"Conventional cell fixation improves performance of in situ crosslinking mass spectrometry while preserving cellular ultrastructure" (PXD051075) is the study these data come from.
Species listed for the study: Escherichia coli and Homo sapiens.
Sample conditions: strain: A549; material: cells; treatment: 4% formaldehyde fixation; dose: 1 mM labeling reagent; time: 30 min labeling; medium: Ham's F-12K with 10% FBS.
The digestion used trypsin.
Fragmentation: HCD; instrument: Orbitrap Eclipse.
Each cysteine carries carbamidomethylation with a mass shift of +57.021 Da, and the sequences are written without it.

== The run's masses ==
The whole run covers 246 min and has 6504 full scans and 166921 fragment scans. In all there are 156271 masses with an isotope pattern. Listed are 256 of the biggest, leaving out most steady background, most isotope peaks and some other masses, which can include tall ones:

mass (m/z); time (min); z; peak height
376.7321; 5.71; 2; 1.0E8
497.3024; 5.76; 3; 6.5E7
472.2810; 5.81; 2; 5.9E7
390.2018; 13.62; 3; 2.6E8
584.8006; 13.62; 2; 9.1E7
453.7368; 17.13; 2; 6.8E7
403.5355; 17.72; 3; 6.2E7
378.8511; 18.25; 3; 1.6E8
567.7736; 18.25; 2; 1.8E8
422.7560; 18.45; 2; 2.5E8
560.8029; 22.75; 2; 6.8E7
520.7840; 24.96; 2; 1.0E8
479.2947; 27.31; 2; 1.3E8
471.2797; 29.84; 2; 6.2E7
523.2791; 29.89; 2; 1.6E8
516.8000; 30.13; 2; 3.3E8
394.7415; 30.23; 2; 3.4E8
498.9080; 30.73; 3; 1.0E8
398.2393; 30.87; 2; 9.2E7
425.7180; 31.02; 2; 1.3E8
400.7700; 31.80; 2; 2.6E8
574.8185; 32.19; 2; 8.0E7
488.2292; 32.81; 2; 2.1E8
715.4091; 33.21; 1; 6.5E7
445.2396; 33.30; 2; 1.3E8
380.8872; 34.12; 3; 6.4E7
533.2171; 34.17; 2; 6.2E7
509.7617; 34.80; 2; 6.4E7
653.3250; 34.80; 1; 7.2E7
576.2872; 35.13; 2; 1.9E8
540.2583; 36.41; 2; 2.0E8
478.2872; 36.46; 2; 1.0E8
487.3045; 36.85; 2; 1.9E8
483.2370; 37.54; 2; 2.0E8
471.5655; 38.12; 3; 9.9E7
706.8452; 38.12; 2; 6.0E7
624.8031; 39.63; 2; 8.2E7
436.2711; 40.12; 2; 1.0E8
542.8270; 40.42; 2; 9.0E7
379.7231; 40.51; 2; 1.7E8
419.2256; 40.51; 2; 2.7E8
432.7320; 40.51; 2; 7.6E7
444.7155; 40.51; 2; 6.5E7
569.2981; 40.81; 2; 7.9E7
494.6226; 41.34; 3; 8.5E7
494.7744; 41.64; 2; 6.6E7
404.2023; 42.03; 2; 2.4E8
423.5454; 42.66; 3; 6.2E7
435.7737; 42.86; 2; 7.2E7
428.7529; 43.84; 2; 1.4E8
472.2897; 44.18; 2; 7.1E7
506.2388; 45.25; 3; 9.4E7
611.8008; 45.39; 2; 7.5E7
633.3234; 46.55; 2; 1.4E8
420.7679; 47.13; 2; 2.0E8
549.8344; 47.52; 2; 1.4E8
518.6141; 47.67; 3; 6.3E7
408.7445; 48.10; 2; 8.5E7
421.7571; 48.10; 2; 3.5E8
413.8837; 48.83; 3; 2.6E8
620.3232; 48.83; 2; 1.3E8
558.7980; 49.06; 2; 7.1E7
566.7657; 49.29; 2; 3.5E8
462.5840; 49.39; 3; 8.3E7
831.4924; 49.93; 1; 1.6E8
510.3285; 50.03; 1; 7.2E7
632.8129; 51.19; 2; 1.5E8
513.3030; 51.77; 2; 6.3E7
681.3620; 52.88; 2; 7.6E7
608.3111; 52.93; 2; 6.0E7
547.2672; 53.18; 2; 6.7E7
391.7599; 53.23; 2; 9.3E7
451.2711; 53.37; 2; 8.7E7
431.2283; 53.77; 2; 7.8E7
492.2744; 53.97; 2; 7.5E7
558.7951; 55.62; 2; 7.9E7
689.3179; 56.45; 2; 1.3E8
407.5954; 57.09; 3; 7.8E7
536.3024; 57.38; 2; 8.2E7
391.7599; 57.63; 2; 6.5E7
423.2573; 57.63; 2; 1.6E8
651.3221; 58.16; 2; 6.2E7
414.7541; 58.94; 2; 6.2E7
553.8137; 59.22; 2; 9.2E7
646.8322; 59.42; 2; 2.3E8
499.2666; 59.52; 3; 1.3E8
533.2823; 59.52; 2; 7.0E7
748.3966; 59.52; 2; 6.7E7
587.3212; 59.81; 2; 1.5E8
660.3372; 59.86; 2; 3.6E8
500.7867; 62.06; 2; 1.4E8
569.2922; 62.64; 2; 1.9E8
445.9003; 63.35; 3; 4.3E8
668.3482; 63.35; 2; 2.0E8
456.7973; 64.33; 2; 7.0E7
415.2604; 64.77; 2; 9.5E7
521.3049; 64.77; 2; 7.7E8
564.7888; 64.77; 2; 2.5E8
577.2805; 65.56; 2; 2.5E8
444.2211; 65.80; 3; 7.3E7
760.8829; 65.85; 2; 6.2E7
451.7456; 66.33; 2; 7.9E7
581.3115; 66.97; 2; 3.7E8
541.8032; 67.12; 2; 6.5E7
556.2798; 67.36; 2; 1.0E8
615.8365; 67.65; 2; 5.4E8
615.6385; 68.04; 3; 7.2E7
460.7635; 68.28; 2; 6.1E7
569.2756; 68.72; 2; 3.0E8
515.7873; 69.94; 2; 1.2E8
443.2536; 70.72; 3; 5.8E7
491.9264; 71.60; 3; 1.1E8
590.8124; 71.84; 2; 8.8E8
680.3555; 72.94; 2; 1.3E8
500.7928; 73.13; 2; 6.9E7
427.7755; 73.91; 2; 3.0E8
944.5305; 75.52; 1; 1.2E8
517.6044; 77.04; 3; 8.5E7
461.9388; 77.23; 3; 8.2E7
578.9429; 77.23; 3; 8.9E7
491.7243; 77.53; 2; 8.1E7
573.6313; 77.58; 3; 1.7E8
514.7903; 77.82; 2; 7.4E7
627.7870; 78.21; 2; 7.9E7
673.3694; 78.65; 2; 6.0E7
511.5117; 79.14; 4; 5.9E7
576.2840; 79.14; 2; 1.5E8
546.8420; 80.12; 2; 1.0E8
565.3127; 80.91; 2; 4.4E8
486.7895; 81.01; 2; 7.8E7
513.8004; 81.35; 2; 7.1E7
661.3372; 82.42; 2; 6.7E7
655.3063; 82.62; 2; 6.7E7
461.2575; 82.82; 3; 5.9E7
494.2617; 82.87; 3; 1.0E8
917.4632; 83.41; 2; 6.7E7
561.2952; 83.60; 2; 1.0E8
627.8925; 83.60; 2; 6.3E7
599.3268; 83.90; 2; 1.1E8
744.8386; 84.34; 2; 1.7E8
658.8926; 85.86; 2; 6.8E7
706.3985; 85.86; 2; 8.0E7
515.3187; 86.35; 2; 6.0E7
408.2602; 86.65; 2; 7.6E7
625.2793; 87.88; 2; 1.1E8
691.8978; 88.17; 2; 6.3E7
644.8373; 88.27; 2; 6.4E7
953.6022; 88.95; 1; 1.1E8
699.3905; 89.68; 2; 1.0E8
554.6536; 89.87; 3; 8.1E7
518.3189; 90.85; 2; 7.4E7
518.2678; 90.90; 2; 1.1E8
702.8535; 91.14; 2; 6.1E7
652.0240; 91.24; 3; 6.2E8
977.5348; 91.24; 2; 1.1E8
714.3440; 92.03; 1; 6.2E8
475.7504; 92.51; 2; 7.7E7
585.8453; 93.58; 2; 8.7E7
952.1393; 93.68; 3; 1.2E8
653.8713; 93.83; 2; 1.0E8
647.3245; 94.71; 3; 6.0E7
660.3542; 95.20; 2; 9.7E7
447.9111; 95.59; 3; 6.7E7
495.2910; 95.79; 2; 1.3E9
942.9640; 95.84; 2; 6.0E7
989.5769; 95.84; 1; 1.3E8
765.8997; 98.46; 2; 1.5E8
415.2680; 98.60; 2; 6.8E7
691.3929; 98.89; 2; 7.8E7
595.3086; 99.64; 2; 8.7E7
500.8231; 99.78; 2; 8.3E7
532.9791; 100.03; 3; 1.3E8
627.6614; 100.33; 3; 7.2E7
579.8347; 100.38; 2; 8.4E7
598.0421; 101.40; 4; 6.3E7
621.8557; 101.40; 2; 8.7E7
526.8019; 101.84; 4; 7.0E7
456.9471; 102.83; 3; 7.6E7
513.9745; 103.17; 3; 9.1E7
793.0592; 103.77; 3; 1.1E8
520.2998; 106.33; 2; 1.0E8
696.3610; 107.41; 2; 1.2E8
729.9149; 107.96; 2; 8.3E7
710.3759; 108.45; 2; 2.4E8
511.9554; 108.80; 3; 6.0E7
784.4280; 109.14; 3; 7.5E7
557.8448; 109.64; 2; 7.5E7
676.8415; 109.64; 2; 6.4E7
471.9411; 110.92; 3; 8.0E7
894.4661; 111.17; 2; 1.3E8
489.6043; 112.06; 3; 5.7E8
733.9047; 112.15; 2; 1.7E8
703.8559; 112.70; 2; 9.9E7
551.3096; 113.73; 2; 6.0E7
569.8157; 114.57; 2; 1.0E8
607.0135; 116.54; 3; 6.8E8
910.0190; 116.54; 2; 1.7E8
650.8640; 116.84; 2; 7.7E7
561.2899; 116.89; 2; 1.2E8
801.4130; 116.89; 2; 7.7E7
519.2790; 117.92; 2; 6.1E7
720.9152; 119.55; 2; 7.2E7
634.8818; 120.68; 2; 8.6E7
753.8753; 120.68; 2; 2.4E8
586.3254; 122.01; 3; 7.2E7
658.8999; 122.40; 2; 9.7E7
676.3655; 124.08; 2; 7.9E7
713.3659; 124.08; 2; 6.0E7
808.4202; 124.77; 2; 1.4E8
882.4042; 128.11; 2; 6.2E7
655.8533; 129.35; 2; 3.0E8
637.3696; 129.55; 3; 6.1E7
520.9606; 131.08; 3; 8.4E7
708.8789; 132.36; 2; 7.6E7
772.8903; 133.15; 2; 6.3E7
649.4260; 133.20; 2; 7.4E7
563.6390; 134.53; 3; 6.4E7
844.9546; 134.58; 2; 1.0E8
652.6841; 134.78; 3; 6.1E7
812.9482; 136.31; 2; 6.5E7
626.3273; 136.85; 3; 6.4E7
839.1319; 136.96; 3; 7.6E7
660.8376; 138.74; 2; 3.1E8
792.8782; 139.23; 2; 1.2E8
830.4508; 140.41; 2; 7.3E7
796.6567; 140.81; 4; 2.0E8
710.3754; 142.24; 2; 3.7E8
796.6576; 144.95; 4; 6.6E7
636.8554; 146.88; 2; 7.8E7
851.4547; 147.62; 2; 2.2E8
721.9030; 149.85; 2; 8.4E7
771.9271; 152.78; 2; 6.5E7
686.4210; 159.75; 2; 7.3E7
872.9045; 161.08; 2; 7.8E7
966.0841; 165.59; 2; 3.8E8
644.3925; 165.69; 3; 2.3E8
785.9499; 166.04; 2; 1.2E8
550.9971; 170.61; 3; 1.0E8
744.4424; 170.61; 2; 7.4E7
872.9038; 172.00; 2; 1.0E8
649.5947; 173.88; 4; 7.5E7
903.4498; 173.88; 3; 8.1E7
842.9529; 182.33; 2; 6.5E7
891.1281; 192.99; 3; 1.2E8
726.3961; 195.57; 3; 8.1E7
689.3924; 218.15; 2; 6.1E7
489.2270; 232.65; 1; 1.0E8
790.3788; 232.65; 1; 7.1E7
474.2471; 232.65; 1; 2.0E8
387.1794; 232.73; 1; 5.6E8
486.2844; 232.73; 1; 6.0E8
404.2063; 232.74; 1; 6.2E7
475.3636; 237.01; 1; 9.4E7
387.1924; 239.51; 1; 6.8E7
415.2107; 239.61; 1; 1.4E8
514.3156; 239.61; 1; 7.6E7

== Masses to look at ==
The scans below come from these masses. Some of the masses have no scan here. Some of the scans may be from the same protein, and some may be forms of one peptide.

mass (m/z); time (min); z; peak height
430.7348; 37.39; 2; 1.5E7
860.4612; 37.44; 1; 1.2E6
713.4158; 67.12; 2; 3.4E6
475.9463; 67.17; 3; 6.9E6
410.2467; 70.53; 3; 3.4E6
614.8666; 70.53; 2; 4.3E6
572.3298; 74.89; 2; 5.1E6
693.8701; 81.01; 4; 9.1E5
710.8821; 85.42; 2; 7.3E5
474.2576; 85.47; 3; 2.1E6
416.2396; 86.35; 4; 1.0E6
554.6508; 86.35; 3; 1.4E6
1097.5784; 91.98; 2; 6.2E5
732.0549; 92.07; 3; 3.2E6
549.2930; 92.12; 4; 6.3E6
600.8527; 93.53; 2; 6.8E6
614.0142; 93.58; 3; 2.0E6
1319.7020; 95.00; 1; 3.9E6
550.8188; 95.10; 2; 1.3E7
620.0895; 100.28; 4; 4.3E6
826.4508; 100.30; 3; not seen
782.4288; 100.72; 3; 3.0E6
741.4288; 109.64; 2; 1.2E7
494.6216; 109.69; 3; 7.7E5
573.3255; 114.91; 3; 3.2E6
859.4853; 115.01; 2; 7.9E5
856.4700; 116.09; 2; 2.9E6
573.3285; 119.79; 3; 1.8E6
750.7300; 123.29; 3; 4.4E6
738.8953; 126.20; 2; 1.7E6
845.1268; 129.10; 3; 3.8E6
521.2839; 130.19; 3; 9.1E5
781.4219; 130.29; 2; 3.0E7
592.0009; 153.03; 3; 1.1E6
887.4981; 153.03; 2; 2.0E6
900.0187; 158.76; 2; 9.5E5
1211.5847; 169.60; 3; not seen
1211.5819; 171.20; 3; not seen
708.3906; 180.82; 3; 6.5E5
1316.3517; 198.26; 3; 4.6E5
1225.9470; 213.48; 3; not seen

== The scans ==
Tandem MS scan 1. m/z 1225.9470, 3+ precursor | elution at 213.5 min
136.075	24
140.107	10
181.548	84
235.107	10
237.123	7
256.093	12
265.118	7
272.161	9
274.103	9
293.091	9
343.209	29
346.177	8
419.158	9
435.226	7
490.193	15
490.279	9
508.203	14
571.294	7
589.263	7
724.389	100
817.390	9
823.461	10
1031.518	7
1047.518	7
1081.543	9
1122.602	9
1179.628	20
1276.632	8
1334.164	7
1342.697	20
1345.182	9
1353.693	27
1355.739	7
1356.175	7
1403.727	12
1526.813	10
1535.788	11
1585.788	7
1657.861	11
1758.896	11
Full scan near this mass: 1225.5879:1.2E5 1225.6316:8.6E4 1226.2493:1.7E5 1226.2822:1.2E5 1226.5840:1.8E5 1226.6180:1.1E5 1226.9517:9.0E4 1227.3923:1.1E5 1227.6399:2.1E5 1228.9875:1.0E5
Proposed sequence: DGTYAVTYVPLTAGMYTLTMK[Propionyl]YGGELVPHFPAR, low, 40% / another sequence or form, low, 60%
Ion assignments:
ion	m/z
y3	343.209
y4	490.279
y6	724.389
y7	823.461
y10	1122.602
y11	1179.628
y12	1342.697
y13	1526.813
y14	1657.861
y15	1758.896
y24(2+)	1353.693
b3	274.103
b5	508.203
y24-NH3(2+)	1345.182
b3-H2O	256.093
b4-H2O	419.158
b5-H2O	490.193
b6-H2O	589.263
internal YA	235.107
internal TY-CO	237.123
internal TY	265.118
internal AVT	272.161
internal LTM	346.177
internal TYAV	435.226
internal PLTAGM	571.294
imm(Y)	136.075

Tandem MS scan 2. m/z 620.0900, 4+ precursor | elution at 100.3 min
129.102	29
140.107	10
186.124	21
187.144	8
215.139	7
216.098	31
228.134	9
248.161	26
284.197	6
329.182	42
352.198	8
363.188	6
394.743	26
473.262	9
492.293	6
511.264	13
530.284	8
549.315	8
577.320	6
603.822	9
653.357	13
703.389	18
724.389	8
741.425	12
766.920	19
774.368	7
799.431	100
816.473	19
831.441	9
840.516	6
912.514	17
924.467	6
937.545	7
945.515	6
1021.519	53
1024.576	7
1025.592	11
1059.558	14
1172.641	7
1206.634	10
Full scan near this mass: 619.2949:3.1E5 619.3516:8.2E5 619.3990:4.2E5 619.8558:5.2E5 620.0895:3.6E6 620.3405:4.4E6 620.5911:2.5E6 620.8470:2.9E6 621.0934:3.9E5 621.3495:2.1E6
Proposed sequence: VK[Propionyl]AHGPGLEGGLVGKPAEFTIDTK, fairly high, 90%
Ion assignments:
ion	m/z
y2	248.161
y3	363.188
y5	577.320
y6	724.389
y8	924.467
y9	1021.519
y9(2+)	511.264
y11	1206.634
y11(2+)	603.822
y12(2+)	653.357
y15(2+)	766.920
y16(2+)	831.441
b2	284.197
b4	492.293
b5	549.315
b7	703.389
b7(2+)	352.198
b8	816.473
b9	945.515
b9(2+)	473.262
b11	1059.558
b11(2+)	530.284
b12	1172.641
y1-H2O	129.102
internal GK	186.124
internal TI-CO	187.144
internal TI	215.139
internal GGL	228.134

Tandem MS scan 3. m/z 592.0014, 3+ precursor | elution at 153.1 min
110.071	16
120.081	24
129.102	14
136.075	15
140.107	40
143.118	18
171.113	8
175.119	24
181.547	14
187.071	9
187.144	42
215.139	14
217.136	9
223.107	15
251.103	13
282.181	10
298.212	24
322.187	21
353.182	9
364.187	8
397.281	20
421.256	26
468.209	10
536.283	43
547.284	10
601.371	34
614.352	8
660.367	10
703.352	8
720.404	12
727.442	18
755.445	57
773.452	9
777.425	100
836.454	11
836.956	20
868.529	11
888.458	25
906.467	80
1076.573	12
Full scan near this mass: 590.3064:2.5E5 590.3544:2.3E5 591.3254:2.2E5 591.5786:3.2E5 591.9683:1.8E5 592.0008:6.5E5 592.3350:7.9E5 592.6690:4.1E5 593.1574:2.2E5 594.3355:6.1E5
Proposed sequence: IK[Propionyl]VFGPGIEGK[Propionyl]DVFR, fairly high, 85% / another sequence or form, very low, 15%
Ion assignments:
ion	m/z
y1	175.119
y2	322.187
y3	421.256
y4	536.283
y5	720.404
y6	777.425
y7	906.467
y9	1076.573
b2	298.212
b3	397.281
b5	601.371
b7	755.445
b8	868.529
y7-H2O	888.458
internal GI-CO	143.118
internal GI	171.113
internal EG	187.071
imm(F)	120.081

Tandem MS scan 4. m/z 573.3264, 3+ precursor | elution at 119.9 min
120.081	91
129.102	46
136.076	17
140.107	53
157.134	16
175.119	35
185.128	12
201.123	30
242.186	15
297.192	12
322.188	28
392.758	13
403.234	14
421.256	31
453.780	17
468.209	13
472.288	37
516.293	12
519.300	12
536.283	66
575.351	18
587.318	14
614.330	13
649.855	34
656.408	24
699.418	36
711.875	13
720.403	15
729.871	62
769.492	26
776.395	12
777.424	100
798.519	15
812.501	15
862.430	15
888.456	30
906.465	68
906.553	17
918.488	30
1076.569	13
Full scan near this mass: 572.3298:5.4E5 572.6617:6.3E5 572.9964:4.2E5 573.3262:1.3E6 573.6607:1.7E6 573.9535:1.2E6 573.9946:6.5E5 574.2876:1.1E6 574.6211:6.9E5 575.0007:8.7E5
Compared with scan 3, this peptide measures about 56.02 Da lighter. Shared peaks include that scan's y1, y2, y3, y4, y5, y6, y7 and y9. Moved by the same mass: scan 3's b2 to 242.186, b7 to 699.418, b8 to 812.501.
Proposed sequence: IKVFGPGIEGK[Propionyl]DVFR, fairly high, 90%
Ion assignments:
ion	m/z
y1	175.119
y2	322.188
y3	421.256
y4	536.283
y5	720.403
y6	777.424
y7	906.465
y9	1076.569
y10(2+)	587.318
b2	242.186
b7	699.418
b8	812.501
y7-H2O	888.456
imm(F)	120.081

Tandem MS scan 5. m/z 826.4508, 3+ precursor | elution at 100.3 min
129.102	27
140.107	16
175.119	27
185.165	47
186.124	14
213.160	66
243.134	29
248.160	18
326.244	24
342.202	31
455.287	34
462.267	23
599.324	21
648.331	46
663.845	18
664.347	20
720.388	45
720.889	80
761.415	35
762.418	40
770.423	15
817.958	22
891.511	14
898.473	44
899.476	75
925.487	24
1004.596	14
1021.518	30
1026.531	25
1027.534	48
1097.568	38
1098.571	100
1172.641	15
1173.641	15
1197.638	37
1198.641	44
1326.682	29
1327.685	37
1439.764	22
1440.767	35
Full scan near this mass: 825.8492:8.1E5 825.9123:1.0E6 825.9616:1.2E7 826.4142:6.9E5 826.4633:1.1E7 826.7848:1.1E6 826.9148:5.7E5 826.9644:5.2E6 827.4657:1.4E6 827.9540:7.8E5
Proposed sequence: VK[Propionyl]AHGPGLEGGLVGKPAEFTIDTK, very low, 25% / another sequence or form, medium, 75%
Ion assignments:
ion	m/z
y2	248.160
y9	1021.518
y22(2+)	1097.568
b12	1172.641
y1-H2O	129.102
b12 M+1	1173.641

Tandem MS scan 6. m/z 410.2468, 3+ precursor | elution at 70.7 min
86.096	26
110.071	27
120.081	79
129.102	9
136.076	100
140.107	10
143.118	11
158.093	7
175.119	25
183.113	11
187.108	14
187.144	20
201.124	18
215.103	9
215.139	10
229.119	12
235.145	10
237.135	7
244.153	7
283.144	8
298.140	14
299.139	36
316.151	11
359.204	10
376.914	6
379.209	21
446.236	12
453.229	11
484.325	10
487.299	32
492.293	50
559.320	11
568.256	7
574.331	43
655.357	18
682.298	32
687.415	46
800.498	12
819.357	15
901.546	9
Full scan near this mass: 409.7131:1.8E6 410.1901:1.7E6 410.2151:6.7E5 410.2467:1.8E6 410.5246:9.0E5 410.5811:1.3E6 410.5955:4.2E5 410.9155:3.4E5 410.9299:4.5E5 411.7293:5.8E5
Proposed sequence: LDVTILSPSRK, high, 99%
Ion assignments:
ion	m/z
y4	487.299
y4(2+)	244.153
y5	574.331
y6	687.415
y7	800.498
y8	901.546
b2	229.119
y1-H2O	129.102
y9-NH3(2+)	492.293
a2	201.124
internal DVT-H2O	298.140
internal DVT	316.151
imm(L/I)	86.096

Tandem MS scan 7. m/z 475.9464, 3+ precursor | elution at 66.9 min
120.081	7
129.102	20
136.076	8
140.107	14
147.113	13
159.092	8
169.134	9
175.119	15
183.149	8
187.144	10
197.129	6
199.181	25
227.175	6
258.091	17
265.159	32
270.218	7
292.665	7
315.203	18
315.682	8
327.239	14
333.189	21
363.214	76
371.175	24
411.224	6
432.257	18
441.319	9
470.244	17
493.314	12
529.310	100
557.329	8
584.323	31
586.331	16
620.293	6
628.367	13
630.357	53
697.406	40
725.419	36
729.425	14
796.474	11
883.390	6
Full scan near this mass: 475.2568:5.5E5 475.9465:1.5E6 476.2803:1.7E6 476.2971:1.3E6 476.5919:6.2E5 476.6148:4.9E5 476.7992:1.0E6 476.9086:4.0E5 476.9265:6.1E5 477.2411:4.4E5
Proposed sequence: KVVPCLVTPVTGR, high, 99%
Ion assignments:
ion	m/z
y1	175.119
y3	333.189
y4	432.257
y5	529.310
y5(2+)	265.159
y6	630.357
y6(2+)	315.682
y7	729.425
b3	327.239
b5	584.323
b5(2+)	292.665
b6	697.406
b7	796.474
internal VP-CO	169.134
internal VP	197.129
internal PC	258.091
internal PCL	371.175
internal VPCL	470.244
Likely co-fragmented peptide: LLPAELPAK, charge 2, m/z 476.30; its peaks: y1 147.113, b2 227.175, y3 315.203, y5 557.329, y6 628.367, y7 725.419

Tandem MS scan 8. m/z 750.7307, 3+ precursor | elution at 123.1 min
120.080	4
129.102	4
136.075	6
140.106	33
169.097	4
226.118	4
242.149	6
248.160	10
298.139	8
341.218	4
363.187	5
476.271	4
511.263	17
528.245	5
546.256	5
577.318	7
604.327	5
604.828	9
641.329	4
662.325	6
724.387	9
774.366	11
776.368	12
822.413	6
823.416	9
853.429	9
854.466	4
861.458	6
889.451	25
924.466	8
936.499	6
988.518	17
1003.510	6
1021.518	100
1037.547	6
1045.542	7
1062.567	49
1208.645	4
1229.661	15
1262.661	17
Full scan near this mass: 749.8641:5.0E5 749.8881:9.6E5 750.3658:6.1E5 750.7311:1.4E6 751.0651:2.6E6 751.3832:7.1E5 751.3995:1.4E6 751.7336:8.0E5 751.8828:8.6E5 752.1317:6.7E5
Compared with scan 2, the neutral mass is about 227.16 Da lighter. Shared peaks include that scan's y2, y3, y5, y6, y8, y9 and y9(2+).
Proposed sequence: AHGPGLEGGLVGK[Propionyl]PAEFTIDTK, fairly high, 90%
Ion assignments:
ion	m/z
y2	248.160
y3	363.187
y4	476.271
y5	577.318
y6	724.387
y7	853.429
y8	924.466
y9	1021.518
y9(2+)	511.263
y11	1262.661
b7	662.325
b9	776.368
b10	889.451
b11	988.518
b12	1045.542
b13	1229.661
y1-H2O	129.102
y9-H2O	1003.510
a10	861.458
internal PA	169.097
internal GK[Propionyl]	242.149
internal PAE	298.139
internal VGK[Propionyl]	341.218
internal PAEFT	546.256
imm(F)	120.080

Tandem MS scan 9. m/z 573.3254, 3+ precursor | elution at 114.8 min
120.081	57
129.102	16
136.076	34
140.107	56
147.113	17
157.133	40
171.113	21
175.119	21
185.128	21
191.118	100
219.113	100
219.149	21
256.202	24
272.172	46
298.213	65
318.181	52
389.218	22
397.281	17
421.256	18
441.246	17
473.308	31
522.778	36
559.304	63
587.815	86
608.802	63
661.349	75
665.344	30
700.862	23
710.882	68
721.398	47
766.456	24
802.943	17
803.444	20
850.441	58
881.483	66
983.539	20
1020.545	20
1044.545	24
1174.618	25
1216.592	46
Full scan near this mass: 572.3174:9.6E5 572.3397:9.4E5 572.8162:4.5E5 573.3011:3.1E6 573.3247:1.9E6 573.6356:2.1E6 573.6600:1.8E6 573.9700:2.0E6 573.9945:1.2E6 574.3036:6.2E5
Compared with scan 3, the neutral mass is about 56.03 Da lighter. Shared peaks include that scan's b2, b3, y1 and y3. Shifted by that mass: scan 3's y6 to 721.398, y7 to 850.441, y9 to 1020.545.
Proposed sequence: IK[Propionyl]VFGPGIEGKDVFR, fairly high, 90%
Ion assignments:
ion	m/z
y1	175.119
y3	421.256
y6	721.398
y7	850.441
y9	1020.545
y10(2+)	559.304
y11	1174.618
y11(2+)	587.815
y12(2+)	661.349
y13(2+)	710.882
y14(2+)	802.943
b2	298.213
b3	397.281
imm(F)	120.081
y14(2+) M+1	803.444

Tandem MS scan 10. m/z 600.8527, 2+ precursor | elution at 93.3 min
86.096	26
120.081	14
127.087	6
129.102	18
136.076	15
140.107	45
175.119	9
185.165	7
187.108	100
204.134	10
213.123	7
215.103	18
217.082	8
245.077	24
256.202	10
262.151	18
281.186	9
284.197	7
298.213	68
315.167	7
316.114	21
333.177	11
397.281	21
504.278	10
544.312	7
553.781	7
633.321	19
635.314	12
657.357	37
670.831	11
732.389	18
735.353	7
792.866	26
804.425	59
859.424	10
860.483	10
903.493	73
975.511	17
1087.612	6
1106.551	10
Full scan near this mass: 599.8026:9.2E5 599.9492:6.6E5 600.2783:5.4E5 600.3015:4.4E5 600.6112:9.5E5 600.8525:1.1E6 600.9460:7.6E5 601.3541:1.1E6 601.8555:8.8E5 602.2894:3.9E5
Relative to scan 9, the neutral mass is about 517.26 Da lighter. Recurring here: that scan's b2 and b3. Moved by the same mass, divided by the ion's charge: that scan's y6 to 204.134 (y2 here), y7 to 333.177 (y3 here), y11 to 657.357 (y7 here), y14(2+) to 544.312 (y10(2+) here).
Proposed sequence: IK[Propionyl]VFGPGIEGK, fairly high, 90%
Ion assignments:
ion	m/z
y2	204.134
y3	333.177
y7	657.357
y8	804.425
y9	903.493
y10	1087.612
y10(2+)	544.312
b2	298.213
b3	397.281
y1-H2O	129.102
y2-NH3	187.108
y3-H2O	315.167
b2-NH3	281.186
internal K[Propionyl]V-CO	256.202
internal K[Propionyl]V	284.197
imm(L/I)	86.096
imm(F)	120.081

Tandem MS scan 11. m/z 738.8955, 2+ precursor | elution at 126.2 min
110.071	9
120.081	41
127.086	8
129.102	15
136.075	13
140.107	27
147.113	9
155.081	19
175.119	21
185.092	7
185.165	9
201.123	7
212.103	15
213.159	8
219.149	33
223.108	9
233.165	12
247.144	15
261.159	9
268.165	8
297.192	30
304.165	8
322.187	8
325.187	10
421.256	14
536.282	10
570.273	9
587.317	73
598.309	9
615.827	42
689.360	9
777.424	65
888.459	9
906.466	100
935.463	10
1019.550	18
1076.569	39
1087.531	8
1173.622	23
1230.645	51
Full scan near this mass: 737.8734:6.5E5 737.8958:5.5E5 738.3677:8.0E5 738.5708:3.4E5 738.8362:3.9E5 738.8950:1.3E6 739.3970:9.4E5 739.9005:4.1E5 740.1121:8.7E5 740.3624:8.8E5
Relative to scan 4, this peptide measures about 241.18 Da lighter. Shared peaks include that scan's y1, y2, y3, y4, y6, y7, y9 and y10(2+).
Proposed sequence: VFGPGIEGK[Propionyl]DVFR, fairly high, 85% / another sequence or form, very low, 15%
Ion assignments:
ion	m/z
y1	175.119
y2	322.187
y3	421.256
y4	536.282
y6	777.424
y7	906.466
y8	1019.550
y9	1076.569
y10	1173.622
y10(2+)	587.317
y11	1230.645
y11(2+)	615.827
y12(2+)	689.360
b2	247.144
b3	304.165
y7-H2O	888.459
a2	219.149
internal GP-CO	127.086
internal GP	155.081
internal GPG	212.103
internal PGI	268.165
internal GPGI	325.187
imm(F)	120.081

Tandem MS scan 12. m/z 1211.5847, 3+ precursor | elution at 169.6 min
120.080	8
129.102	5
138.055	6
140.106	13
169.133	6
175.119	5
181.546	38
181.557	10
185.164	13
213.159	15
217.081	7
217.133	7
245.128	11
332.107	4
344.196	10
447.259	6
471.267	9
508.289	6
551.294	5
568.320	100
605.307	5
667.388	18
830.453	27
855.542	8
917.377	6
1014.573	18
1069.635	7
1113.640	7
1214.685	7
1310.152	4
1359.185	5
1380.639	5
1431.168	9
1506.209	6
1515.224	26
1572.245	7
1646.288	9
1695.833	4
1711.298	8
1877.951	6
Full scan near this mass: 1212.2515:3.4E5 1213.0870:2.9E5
Proposed sequence: VLSEDEEDVDFDIIHNANDTFTVK[Propionyl]YVPPAAGR, low, 40% / another sequence or form, low, 60%
Ion assignments:
ion	m/z
y1	175.119
y5	471.267
y6	568.320
y7	667.388
y8	830.453
y9	1014.573
y10	1113.640
y11	1214.685
b2	213.159
b8	917.377
y6-NH3	551.294
a2	185.164
internal SE	217.081
internal SED	332.107
internal VK[Propionyl]Y	447.259
imm(F)	120.080

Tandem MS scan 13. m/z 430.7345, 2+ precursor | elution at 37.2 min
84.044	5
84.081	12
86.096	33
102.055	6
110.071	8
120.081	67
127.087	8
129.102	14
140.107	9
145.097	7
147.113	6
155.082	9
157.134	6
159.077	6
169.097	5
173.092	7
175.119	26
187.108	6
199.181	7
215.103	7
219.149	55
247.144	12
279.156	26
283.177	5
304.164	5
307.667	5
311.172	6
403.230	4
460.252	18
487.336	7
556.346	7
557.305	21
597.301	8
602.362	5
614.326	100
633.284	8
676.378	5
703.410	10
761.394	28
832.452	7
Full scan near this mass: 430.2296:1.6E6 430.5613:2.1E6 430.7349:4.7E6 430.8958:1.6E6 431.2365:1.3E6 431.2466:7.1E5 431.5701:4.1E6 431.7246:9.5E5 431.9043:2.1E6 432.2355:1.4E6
Proposed sequence: VFGPGVER, high, 99%
Ion assignments:
ion	m/z
y1	175.119
y3	403.230
y4	460.252
y5(2+)	279.156
y6	614.326
y6(2+)	307.667
y7	761.394
b2	247.144
b3	304.164
b6	557.305
y6-NH3	597.301
a2	219.149
internal GP-CO	127.087
internal GP	155.082
internal GPGV	311.172
imm(E-H2O)	84.044
imm(E)	102.055
imm(F)	120.081
Likely co-fragmented peptide: VDATAETDLAKR, charge 3, m/z 430.56; its peaks: b2 215.103, y4 487.336, y5 602.362, y6 703.410, y7 832.452

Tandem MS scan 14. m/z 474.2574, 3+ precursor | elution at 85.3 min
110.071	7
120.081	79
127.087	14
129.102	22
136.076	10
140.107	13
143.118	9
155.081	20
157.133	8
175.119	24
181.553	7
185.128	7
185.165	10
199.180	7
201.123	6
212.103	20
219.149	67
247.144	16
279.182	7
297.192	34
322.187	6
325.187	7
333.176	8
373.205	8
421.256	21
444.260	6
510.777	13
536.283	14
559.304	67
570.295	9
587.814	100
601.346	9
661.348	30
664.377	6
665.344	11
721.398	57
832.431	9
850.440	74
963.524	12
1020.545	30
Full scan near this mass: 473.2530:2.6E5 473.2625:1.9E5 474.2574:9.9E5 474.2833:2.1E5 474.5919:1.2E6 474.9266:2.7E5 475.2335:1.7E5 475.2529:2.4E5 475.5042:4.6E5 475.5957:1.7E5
Against scan 11, the neutral mass is about 56.03 Da lighter. Recurring here: scan 11's b2, y1, y2, y3 and y4. Moved by the same mass, divided by the ion's charge: that scan's y6 to 721.398, y7 to 850.440, y8 to 963.524, y9 to 1020.545, y10(2+) to 559.304.
Proposed sequence: VFGPGIEGKDVFR, high, 99%
Ion assignments:
ion	m/z
y1	175.119
y2	322.187
y3	421.256
y4	536.283
y5	664.377
y6	721.398
y7	850.440
y8	963.524
y9	1020.545
y9(2+)	510.777
y10(2+)	559.304
y10(3+)	373.205
y11(2+)	587.814
y12(2+)	661.348
b2	247.144
y7-H2O	832.431
a2	219.149
internal GP-CO	127.087
internal GP	155.081
internal GPG	212.103
internal GPGI	325.187
imm(F)	120.081

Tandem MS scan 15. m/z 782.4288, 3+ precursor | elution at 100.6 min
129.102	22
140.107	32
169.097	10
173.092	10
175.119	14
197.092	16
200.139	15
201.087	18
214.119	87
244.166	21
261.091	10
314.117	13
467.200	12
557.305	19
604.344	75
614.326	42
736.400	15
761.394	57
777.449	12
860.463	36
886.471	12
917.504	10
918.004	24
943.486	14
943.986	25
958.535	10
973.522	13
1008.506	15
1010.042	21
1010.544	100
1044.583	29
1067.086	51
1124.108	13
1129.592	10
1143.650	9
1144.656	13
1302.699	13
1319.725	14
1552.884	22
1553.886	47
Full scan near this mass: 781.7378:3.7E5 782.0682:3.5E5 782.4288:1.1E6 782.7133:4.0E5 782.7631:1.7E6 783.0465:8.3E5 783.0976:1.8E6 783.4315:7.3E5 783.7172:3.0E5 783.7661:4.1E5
Compared with scan 13, the neutral mass is about 1484.81 Da heavier. Shared peaks include that scan's y1, y6 and y7.
Proposed sequence: VNIGQGSHPQK[Propionyl]VK[Propionyl]VFGPGVER, fairly high, 85% / another sequence or form, very low, 15%
Ion assignments:
ion	m/z
y1	175.119
y5	557.305
y6	614.326
y7	761.394
y8	860.463
y9	1044.583
y10	1143.650
y13	1552.884
y16(2+)	917.504
y18(2+)	1010.042
b2	214.119
b2-NH3	197.092
b16-NH3(2+)	886.471
y10 M+1	1144.656

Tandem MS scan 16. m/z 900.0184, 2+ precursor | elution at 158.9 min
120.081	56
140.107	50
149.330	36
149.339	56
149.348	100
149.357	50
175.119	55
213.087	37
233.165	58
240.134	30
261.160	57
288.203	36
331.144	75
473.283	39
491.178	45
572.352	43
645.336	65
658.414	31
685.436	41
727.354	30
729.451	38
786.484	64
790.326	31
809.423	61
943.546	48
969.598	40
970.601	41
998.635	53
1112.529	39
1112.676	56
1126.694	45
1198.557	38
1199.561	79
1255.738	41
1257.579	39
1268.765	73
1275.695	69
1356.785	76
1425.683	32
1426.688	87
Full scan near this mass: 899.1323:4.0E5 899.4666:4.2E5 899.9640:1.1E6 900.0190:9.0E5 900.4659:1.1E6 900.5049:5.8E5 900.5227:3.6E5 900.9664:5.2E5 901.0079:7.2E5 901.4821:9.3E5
Proposed sequence: SPFTVGVAAPLDLSKIK[Propionyl], low, 40% / LKLANNEVGRIQSSLR selected as M+1, very low, 10% / another sequence or form, low, 50%
Ion assignments under the best match:
ion	m/z
y8	969.598
imm(F)	120.081
y8 M+1	970.601

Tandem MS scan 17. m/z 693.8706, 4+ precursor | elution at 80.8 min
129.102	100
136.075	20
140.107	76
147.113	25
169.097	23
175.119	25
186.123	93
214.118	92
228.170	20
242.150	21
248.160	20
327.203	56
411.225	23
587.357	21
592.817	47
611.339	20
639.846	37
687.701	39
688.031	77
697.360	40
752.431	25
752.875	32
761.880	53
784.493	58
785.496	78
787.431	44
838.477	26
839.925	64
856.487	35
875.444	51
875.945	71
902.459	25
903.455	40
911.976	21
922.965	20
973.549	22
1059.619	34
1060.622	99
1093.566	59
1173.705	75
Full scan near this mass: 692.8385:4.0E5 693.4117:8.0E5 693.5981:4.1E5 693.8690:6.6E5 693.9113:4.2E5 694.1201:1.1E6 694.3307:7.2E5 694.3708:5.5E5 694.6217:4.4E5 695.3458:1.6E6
Proposed sequence: VKAEGPGLSK[Propionyl]AGVEN[Deamidated]GKPTHFTVYTK, low, 40% / another sequence or form, low, 60%
Ion assignments:
ion	m/z
y1	147.113
y2	248.160
y3	411.225
y5	611.339
y9	1093.566
y11(2+)	639.846
y12(2+)	697.360
y13(2+)	761.880
y15(2+)	839.925
y16(2+)	875.444
b2	228.170
b8	752.431
y1-H2O	129.102
y13-H2O(2+)	752.875
internal KPT	327.203
imm(Y)	136.075
y16(2+) M+1	875.945

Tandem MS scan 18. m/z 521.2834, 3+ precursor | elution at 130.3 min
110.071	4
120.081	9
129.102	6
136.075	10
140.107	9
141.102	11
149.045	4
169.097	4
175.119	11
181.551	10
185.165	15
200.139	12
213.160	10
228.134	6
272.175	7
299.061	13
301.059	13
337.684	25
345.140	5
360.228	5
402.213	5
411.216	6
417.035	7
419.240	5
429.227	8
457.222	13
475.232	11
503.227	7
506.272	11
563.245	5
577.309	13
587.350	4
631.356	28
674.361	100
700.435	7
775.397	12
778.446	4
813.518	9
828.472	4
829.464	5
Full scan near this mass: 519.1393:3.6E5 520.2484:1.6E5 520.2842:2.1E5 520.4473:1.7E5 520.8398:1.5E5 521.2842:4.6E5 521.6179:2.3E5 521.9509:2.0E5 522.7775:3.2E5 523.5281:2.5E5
Proposed sequence: VLFASQEIPASPFR, high, 99%
Ion assignments:
ion	m/z
y1	175.119
y3	419.240
y4	506.272
y5	577.309
y6	674.361
y6(2+)	337.684
b2	213.160
b3	360.228
b7	775.397
y3-NH3	402.213
a2	185.165
internal PA-CO	141.102
internal PA	169.097
internal SQE	345.140
imm(F)	120.081

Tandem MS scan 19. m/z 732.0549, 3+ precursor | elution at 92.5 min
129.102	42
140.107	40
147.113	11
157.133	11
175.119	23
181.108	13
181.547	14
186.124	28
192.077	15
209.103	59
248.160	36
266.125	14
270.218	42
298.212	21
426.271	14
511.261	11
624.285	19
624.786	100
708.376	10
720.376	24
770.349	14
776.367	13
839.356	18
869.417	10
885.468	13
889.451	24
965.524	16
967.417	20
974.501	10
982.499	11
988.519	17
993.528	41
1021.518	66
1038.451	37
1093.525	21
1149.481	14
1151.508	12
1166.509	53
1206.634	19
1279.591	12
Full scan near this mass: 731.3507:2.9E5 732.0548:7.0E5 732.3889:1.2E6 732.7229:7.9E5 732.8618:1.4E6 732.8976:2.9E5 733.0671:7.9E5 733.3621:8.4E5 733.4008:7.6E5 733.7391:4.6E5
Relative to scan 8, the neutral mass is about 56.03 Da lighter. Shared peaks include that scan's b9, b10, b11, y2, y9 and y9(2+). Moved by the same mass: scan 8's y11 to 1206.634.
Proposed sequence: AHGPGLEGGLVGKPAEFTIDTK, fairly high, 90%
Ion assignments:
ion	m/z
y1	147.113
y2	248.160
y9	1021.518
y9(2+)	511.261
y11	1206.634
y20(2+)	993.528
y21(3+)	708.376
b2	209.103
b3	266.125
b9	776.367
b10	889.451
b11	988.519
y1-H2O	129.102
a2	181.108

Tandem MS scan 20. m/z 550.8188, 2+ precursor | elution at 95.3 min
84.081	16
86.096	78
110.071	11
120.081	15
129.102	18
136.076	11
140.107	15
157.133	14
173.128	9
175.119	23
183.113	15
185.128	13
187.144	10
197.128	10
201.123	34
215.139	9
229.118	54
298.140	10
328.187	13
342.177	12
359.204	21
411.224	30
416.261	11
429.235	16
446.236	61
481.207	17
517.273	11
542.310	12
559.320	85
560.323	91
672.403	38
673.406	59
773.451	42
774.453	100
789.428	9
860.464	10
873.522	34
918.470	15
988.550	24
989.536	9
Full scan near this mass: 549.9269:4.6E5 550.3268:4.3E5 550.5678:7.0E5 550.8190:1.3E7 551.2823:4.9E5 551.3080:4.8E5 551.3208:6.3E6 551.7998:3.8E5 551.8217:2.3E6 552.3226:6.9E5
Compared with scan 6, this peptide measures about 128.10 Da lighter. Shared peaks include that scan's b2. Moved by the same mass: that scan's y4 to 359.204 (y3 here), y5 to 446.236 (y4 here), y6 to 559.320 (y5 here), y7 to 672.403 (y6 here), y8 to 773.451 (y7 here).
Proposed sequence: LDVTILSPSR, high, 99%
Ion assignments:
ion	m/z
y1	175.119
y3	359.204
y4	446.236
y5	559.320
y6	672.403
y7	773.451
b2	229.118
b3	328.187
b4	429.235
y3-NH3	342.177
b4-H2O	411.224
a2	201.123
internal TI-CO	187.144
internal TI-H2O	197.128
internal TI	215.139
imm(L/I)	86.096

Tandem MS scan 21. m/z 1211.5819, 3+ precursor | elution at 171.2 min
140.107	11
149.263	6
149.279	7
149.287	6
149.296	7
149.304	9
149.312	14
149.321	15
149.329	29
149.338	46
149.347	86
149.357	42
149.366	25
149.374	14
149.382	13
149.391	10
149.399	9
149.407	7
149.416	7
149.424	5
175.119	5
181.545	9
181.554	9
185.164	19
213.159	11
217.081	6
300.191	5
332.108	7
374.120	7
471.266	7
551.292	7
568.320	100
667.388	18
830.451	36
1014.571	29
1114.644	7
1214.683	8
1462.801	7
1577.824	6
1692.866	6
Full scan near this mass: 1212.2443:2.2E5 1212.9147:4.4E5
Proposed sequence: VLSEDEEDVDFDIIHNANDTFTVK[Propionyl]YVPPAAGR, low, 40% / another sequence or form, low, 60%
Ion assignments:
ion	m/z
y1	175.119
y5	471.266
y6	568.320
y7	667.388
y8	830.451
y9	1014.571
y11	1214.683
y13	1462.801
y14	1577.824
b2	213.159
b3	300.191
y6-NH3	551.292
a2	185.164
internal SED	332.108
internal EDE	374.120

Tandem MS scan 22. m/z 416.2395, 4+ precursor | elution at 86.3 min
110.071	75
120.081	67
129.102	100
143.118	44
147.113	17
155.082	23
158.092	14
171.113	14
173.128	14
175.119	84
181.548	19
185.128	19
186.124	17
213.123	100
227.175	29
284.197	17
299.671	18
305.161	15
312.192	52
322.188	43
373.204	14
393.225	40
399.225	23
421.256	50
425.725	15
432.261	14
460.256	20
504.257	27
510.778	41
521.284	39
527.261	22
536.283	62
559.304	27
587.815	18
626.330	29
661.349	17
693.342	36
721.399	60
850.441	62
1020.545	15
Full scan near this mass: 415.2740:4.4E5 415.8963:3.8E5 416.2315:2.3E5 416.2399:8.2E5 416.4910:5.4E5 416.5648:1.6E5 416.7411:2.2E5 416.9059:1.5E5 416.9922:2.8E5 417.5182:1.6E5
Compared with scan 9, the neutral mass is about 56.03 Da lighter. Shared peaks include that scan's y1, y3, y6, y7, y9, y10(2+), y11(2+) and y12(2+).
Proposed sequence: IKVFGPGIEGKDVFR, high, 99%
Ion assignments:
ion	m/z
y1	175.119
y2	322.188
y3	421.256
y4	536.283
y6	721.399
y7	850.441
y7(2+)	425.725
y9	1020.545
y9(2+)	510.778
y10(2+)	559.304
y10(3+)	373.204
y11(2+)	587.815
y12(2+)	661.349
y1-NH3	158.092
y2-NH3	305.161
internal GI-CO	143.118
internal GP	155.082
internal GI	171.113
internal GK	186.124
internal KVFG	432.261
imm(F)	120.081

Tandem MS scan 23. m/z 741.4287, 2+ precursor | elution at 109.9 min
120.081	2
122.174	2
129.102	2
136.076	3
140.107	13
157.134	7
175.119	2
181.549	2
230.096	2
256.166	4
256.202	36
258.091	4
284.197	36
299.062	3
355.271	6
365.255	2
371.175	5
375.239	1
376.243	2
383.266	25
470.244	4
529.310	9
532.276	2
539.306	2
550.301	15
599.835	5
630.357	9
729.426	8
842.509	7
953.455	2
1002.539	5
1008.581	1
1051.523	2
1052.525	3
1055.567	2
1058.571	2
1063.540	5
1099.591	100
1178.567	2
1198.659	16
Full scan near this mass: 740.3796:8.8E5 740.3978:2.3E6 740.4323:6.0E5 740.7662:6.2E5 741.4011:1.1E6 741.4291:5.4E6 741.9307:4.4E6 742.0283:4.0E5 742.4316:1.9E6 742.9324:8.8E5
Relative to scan 7, this peptide measures about 56.03 Da heavier. Shared peaks include that scan's y1, y5, y6 and y7. Shifted by that mass: scan 7's b3 to 383.266.
Proposed sequence: K[Propionyl]VVPCLVTPVTGR, fairly high, 90%
Ion assignments:
ion	m/z
y1	175.119
y5	529.310
y6	630.357
y7	729.426
y8	842.509
y9	1002.539
y10	1099.591
y10(2+)	550.301
y11	1198.659
y11(2+)	599.835
b2	284.197
b3	383.266
b3-H2O	365.255
a1	157.134
a2	256.202
a3	355.271
internal PC-CO	230.096
internal PC	258.091
internal PCL	371.175
internal VPCL	470.244

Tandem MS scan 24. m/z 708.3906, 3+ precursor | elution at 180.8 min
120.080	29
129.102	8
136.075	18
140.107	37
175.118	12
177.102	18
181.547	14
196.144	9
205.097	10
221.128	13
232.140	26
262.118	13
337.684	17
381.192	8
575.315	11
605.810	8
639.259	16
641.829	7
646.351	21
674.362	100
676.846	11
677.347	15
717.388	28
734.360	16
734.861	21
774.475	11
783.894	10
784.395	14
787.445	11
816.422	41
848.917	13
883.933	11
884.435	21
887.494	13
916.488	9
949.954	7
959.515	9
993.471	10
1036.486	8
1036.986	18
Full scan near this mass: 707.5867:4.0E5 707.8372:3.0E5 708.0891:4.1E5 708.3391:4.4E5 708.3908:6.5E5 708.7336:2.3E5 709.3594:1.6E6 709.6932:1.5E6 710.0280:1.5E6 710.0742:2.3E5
Proposed sequence: YTIK[Propionyl]VLFASQEIPASPFR, low, 40% / another sequence or form, low, 60%
Ion assignments:
ion	m/z
y1	175.118
y6	674.362
y6(2+)	337.684
y7	787.445
y8	916.488
b6	774.475
imm(F)	120.080
imm(Y)	136.075

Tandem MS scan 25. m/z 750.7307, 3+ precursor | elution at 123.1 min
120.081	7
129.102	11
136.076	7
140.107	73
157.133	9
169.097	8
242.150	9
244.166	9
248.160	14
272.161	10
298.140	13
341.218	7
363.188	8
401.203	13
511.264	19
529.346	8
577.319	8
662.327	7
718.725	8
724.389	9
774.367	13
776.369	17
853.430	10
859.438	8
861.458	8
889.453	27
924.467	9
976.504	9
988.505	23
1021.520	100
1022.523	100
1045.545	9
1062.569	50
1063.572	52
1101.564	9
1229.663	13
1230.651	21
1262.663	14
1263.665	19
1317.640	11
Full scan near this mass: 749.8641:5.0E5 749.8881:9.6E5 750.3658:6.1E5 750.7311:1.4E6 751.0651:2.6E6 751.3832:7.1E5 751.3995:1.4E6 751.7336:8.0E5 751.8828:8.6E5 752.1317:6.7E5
The same precursor as scan 8 and at about the same time. Shared peaks include scan 8's y3, y5, y6, y7, y8, y9, y9(2+) and y11.
Proposed sequence: AHGPGLEGGLVGK[Propionyl]PAEFTIDTK, fairly high, 90%
Ion assignments:
ion	m/z
y2	248.160
y3	363.188
y5	577.319
y6	724.389
y7	853.430
y8	924.467
y9	1021.520
y9(2+)	511.264
y11	1262.663
b7	662.327
b9	776.369
b10	889.453
b12	1045.545
b13	1229.663
y1-H2O	129.102
a10	861.458
internal PAE	298.140
internal VGK[Propionyl]	341.218
imm(F)	120.081
y9 M+1	1022.523
y11 M+1	1263.665

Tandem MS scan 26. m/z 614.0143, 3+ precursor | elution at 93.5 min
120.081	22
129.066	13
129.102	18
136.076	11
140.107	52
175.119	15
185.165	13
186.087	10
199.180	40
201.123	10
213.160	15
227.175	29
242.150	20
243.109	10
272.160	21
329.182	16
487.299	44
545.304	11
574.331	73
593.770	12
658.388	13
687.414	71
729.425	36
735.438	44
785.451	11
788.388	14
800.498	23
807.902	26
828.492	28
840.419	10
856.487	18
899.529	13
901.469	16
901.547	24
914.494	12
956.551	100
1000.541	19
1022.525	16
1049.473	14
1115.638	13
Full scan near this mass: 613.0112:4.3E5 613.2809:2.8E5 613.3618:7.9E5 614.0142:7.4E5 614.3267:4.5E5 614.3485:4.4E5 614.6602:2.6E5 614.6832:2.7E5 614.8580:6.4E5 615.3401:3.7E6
Relative to scan 6, the neutral mass is about 611.30 Da heavier. The peaks in common include that scan's y4, y5, y6, y7 and y8. Shifted by that mass: scan 6's b2 to 840.419 (b9 here).
Proposed sequence: GAGGQGK[Propionyl]LDVTILSPSRK, medium, 75% / another sequence or form, very low, 25%
Ion assignments:
ion	m/z
y4	487.299
y5	574.331
y6	687.414
y7	800.498
y8	901.547
y10	1115.638
y13(2+)	735.438
y16(2+)	856.487
b2	129.066
b3	186.087
b4	243.109
b9	840.419
y1-H2O	129.102
b11-H2O	1022.525

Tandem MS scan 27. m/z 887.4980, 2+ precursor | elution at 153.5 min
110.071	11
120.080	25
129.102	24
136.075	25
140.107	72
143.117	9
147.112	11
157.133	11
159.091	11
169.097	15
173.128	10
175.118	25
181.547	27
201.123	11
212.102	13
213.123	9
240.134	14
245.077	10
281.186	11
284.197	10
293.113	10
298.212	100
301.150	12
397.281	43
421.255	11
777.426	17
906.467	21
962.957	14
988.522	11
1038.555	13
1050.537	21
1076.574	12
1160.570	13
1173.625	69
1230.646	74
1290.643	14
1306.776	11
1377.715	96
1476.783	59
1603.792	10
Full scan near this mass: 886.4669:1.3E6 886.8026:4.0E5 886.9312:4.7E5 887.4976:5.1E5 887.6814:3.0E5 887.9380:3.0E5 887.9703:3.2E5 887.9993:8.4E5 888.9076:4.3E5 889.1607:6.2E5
Same neutral mass as scan 3, at another charge and at about the same time. The peaks in common include that scan's b2, b3, y1, y3, y6, y7 and y9.
Proposed sequence: IK[Propionyl]VFGPGIEGK[Propionyl]DVFR, fairly high, 90%
Ion assignments:
ion	m/z
y1	175.118
y3	421.255
y6	777.426
y7	906.467
y9	1076.574
y10	1173.625
y11	1230.646
y12	1377.715
y13	1476.783
b2	298.212
b3	397.281
b2-NH3	281.186
internal GPG	212.102
internal K[Propionyl]V	284.197
imm(F)	120.080

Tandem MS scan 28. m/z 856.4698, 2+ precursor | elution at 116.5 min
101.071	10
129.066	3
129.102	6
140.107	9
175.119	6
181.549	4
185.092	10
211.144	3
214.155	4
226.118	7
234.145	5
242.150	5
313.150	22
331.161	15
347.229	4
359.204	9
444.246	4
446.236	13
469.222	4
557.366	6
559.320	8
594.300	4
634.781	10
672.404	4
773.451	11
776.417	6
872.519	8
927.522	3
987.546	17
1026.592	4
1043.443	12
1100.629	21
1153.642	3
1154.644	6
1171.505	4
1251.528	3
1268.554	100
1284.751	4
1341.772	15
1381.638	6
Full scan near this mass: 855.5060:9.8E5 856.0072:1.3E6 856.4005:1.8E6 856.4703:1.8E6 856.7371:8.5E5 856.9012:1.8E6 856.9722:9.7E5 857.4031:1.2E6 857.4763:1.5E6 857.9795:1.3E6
Compared with scan 20, this peptide measures about 611.30 Da heavier. The peaks in common include scan 20's y1, y3, y4, y5, y6 and y7.
Proposed sequence: GAGGQGK[Propionyl]LDVTILSPSR, fairly high, 90%
Ion assignments:
ion	m/z
y1	175.119
y3	359.204
y4	446.236
y5	559.320
y6	672.404
y7	773.451
y8	872.519
y9	987.546
y10	1100.629
y11	1284.751
y12	1341.772
b2	129.066
b7-H2O	594.300
a2	101.071

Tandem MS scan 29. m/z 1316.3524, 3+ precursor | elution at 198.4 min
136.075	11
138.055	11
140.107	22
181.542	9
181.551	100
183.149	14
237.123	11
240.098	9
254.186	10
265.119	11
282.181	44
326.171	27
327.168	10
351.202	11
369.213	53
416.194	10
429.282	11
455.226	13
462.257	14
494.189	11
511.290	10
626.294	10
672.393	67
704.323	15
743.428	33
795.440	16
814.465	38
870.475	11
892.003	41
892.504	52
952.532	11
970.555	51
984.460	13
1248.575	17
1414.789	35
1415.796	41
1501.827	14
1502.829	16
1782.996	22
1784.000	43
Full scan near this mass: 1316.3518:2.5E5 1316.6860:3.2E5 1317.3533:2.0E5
Proposed sequence: YTPTQQGNMQVLVTYGGDPIPK[Propionyl]SPFTVGVAAPLDLSK selected as M+1, low, 40% / another sequence or form, low, 60%
Ion assignments:
ion	m/z
y4	462.257
y6	672.393
y7	743.428
y8	814.465
y10	970.555
y14	1414.789
y15	1501.827
y17	1782.996
y17(2+)	892.003
b2	265.119
b11	1248.575
a2	237.123
internal APL	282.181
internal DPI	326.171
internal PTQ	327.168
internal PK[Propionyl]S-H2O	351.202
internal PK[Propionyl]S	369.213
internal PTQQ	455.226
imm(Y)	136.075
y17(2+) M+1	892.504
y14 M+1	1415.796
y15 M+1	1502.829
y17 M+1	1784.000

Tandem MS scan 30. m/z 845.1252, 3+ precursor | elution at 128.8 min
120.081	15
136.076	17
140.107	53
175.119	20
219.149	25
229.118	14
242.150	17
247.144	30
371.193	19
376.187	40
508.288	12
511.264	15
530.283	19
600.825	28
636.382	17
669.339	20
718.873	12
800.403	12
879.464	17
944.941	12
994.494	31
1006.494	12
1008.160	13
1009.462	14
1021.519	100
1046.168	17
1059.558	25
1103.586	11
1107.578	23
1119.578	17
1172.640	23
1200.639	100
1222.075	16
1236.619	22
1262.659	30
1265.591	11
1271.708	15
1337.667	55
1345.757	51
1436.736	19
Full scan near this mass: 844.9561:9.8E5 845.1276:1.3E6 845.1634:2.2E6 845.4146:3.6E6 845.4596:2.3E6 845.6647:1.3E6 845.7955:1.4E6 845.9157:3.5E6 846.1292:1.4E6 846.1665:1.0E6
Proposed sequence: VK[Propionyl]AHGPGLEGGLVGK[Propionyl]PAEFTIDTK, very low, 30% / another sequence or form, medium, 70%
Ion assignments:
ion	m/z
y9	1021.519
y9(2+)	511.264
y11	1262.659
b11	1059.558
b11(2+)	530.283
b12	1172.640
b13	1271.708
imm(F)	120.081

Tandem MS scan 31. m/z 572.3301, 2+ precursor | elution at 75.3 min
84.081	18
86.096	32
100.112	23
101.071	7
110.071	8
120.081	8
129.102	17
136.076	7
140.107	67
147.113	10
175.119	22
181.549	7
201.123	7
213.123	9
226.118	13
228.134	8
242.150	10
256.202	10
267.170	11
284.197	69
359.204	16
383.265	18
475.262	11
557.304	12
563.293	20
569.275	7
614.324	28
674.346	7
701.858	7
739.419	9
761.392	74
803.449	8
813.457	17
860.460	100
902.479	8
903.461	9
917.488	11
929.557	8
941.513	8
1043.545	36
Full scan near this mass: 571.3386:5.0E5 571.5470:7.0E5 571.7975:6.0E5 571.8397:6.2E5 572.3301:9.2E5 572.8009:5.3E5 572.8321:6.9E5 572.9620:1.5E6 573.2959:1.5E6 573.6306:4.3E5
Compared with scan 15, this peptide measures about 1201.62 Da lighter. The peaks in common include scan 15's y1, y5, y6, y7 and y8.
Proposed sequence: VK[Propionyl]VFGPGVER, fairly high, 90%
Ion assignments:
ion	m/z
y1	175.119
y5	557.304
y6	614.324
y7	761.392
y8	860.460
b2	284.197
b3	383.265
b2-NH3	267.170
a2	256.202
imm(F)	120.081

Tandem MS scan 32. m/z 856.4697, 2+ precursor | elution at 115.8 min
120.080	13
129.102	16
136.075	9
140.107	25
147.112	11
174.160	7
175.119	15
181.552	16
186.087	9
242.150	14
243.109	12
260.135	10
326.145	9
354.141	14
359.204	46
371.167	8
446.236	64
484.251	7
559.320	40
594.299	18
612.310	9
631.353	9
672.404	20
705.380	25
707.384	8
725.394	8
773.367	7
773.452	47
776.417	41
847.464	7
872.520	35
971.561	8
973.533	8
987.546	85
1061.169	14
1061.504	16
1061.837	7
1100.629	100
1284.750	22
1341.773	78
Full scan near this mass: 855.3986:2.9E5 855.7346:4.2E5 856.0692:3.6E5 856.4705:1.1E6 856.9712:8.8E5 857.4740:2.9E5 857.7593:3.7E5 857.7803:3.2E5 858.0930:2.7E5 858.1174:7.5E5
Same precursor as scan 28. Recurring here: scan 28's y5, y6, y7, y8, y9, y10, y11 and y12.
Proposed sequence: GAGGQGK[Propionyl]LDVTILSPSR, fairly high, 90%
Ion assignments:
ion	m/z
y1	175.119
y3	359.204
y4	446.236
y5	559.320
y6	672.404
y7	773.452
y8	872.520
y9	987.546
y10	1100.629
y11	1284.750
y12	1341.773
b3	186.087
b4	243.109
b5	371.167
b7	612.310
b8	725.394
b5-NH3	354.141
b7-H2O	594.299
b8-H2O	707.384
p-H2O(2+)	847.464
internal GK[Propionyl]	242.150

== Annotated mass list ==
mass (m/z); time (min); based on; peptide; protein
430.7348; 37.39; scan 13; VFGPGVER; FLNB
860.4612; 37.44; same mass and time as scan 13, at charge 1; VFGPGVER; FLNB
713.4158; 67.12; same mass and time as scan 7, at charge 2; KVVPCLVTPVTGR; FLNB
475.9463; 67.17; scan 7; KVVPCLVTPVTGR; FLNB
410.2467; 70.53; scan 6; LDVTILSPSRK; FLNB
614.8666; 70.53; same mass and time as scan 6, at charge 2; LDVTILSPSRK; FLNB
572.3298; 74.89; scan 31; VK[Propionyl]VFGPGVER; FLNB
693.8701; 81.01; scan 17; VKAEGPGLSK[Propionyl]AGVEN[Deamidated]GKPTHFTVYTK (only a guess); FLNB, if the peptide is right
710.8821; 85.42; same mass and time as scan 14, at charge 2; VFGPGIEGKDVFR; FLNB
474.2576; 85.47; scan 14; VFGPGIEGKDVFR; FLNB
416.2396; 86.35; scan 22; IKVFGPGIEGKDVFR; FLNB
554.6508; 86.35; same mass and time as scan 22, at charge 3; IKVFGPGIEGKDVFR; FLNB
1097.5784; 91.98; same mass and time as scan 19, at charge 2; AHGPGLEGGLVGKPAEFTIDTK; FLNB
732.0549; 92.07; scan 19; AHGPGLEGGLVGKPAEFTIDTK; FLNB
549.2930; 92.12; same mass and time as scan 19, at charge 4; AHGPGLEGGLVGKPAEFTIDTK; FLNB
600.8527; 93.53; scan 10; IK[Propionyl]VFGPGIEGK; FLNB
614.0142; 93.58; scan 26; GAGGQGK[Propionyl]LDVTILSPSRK (uncertain); FLNB, if the peptide is right
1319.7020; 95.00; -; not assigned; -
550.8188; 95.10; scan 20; LDVTILSPSR; FLNB
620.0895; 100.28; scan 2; VK[Propionyl]AHGPGLEGGLVGKPAEFTIDTK; FLNB
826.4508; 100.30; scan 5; VK[Propionyl]AHGPGLEGGLVGKPAEFTIDTK (only a guess); FLNB, if the peptide is right
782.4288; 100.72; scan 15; VNIGQGSHPQK[Propionyl]VK[Propionyl]VFGPGVER; FLNB
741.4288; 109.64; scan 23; K[Propionyl]VVPCLVTPVTGR; FLNB
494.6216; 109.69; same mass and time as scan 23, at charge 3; K[Propionyl]VVPCLVTPVTGR; FLNB
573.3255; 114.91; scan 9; IK[Propionyl]VFGPGIEGKDVFR; FLNB
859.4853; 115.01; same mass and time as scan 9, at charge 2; IK[Propionyl]VFGPGIEGKDVFR; FLNB
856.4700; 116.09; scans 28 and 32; GAGGQGK[Propionyl]LDVTILSPSR; FLNB
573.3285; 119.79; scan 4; IKVFGPGIEGK[Propionyl]DVFR; FLNB
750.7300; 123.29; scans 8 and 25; AHGPGLEGGLVGK[Propionyl]PAEFTIDTK; FLNB
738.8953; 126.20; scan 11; VFGPGIEGK[Propionyl]DVFR; FLNB
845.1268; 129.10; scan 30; VK[Propionyl]AHGPGLEGGLVGK[Propionyl]PAEFTIDTK (only a guess); FLNB, if the peptide is right
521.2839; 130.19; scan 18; VLFASQEIPASPFR; FLNB
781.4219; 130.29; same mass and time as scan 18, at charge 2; VLFASQEIPASPFR; FLNB
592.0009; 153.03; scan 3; IK[Propionyl]VFGPGIEGK[Propionyl]DVFR; FLNB
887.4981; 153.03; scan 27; IK[Propionyl]VFGPGIEGK[Propionyl]DVFR; FLNB
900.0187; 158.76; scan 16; SPFTVGVAAPLDLSKIK[Propionyl] (only a guess); FLNB, if the peptide is right
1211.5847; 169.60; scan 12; VLSEDEEDVDFDIIHNANDTFTVK[Propionyl]YVPPAAGR (only a guess); FLNB, if the peptide is right
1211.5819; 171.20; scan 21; VLSEDEEDVDFDIIHNANDTFTVK[Propionyl]YVPPAAGR (only a guess); FLNB, if the peptide is right
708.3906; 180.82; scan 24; YTIK[Propionyl]VLFASQEIPASPFR (only a guess); FLNB, if the peptide is right
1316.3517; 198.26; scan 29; YTPTQQGNMQVLVTYGGDPIPK[Propionyl]SPFTVGVAAPLDLSK selected as M+1 (only a guess); FLNB, if the peptide is right
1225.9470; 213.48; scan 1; DGTYAVTYVPLTAGMYTLTMK[Propionyl]YGGELVPHFPAR (only a guess); FLNB, if the peptide is right

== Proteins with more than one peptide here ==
- Scans 2, 3, 4, 6, 7, 8, 9, 10, 11, 13, 14, 15, 18, 19, 20, 22, 23, 25, 27, 28, 31 and 32: 13 peptides of Filamin-B (FLNB, O75369). These scans cover residues 734-754, 823-836, 970-999, 1043-1066 and 1231-1245 of its 2602 residues. Scans 1, 5, 12, 16, 17, 21, 24, 26, 29 and 30 may belong here too.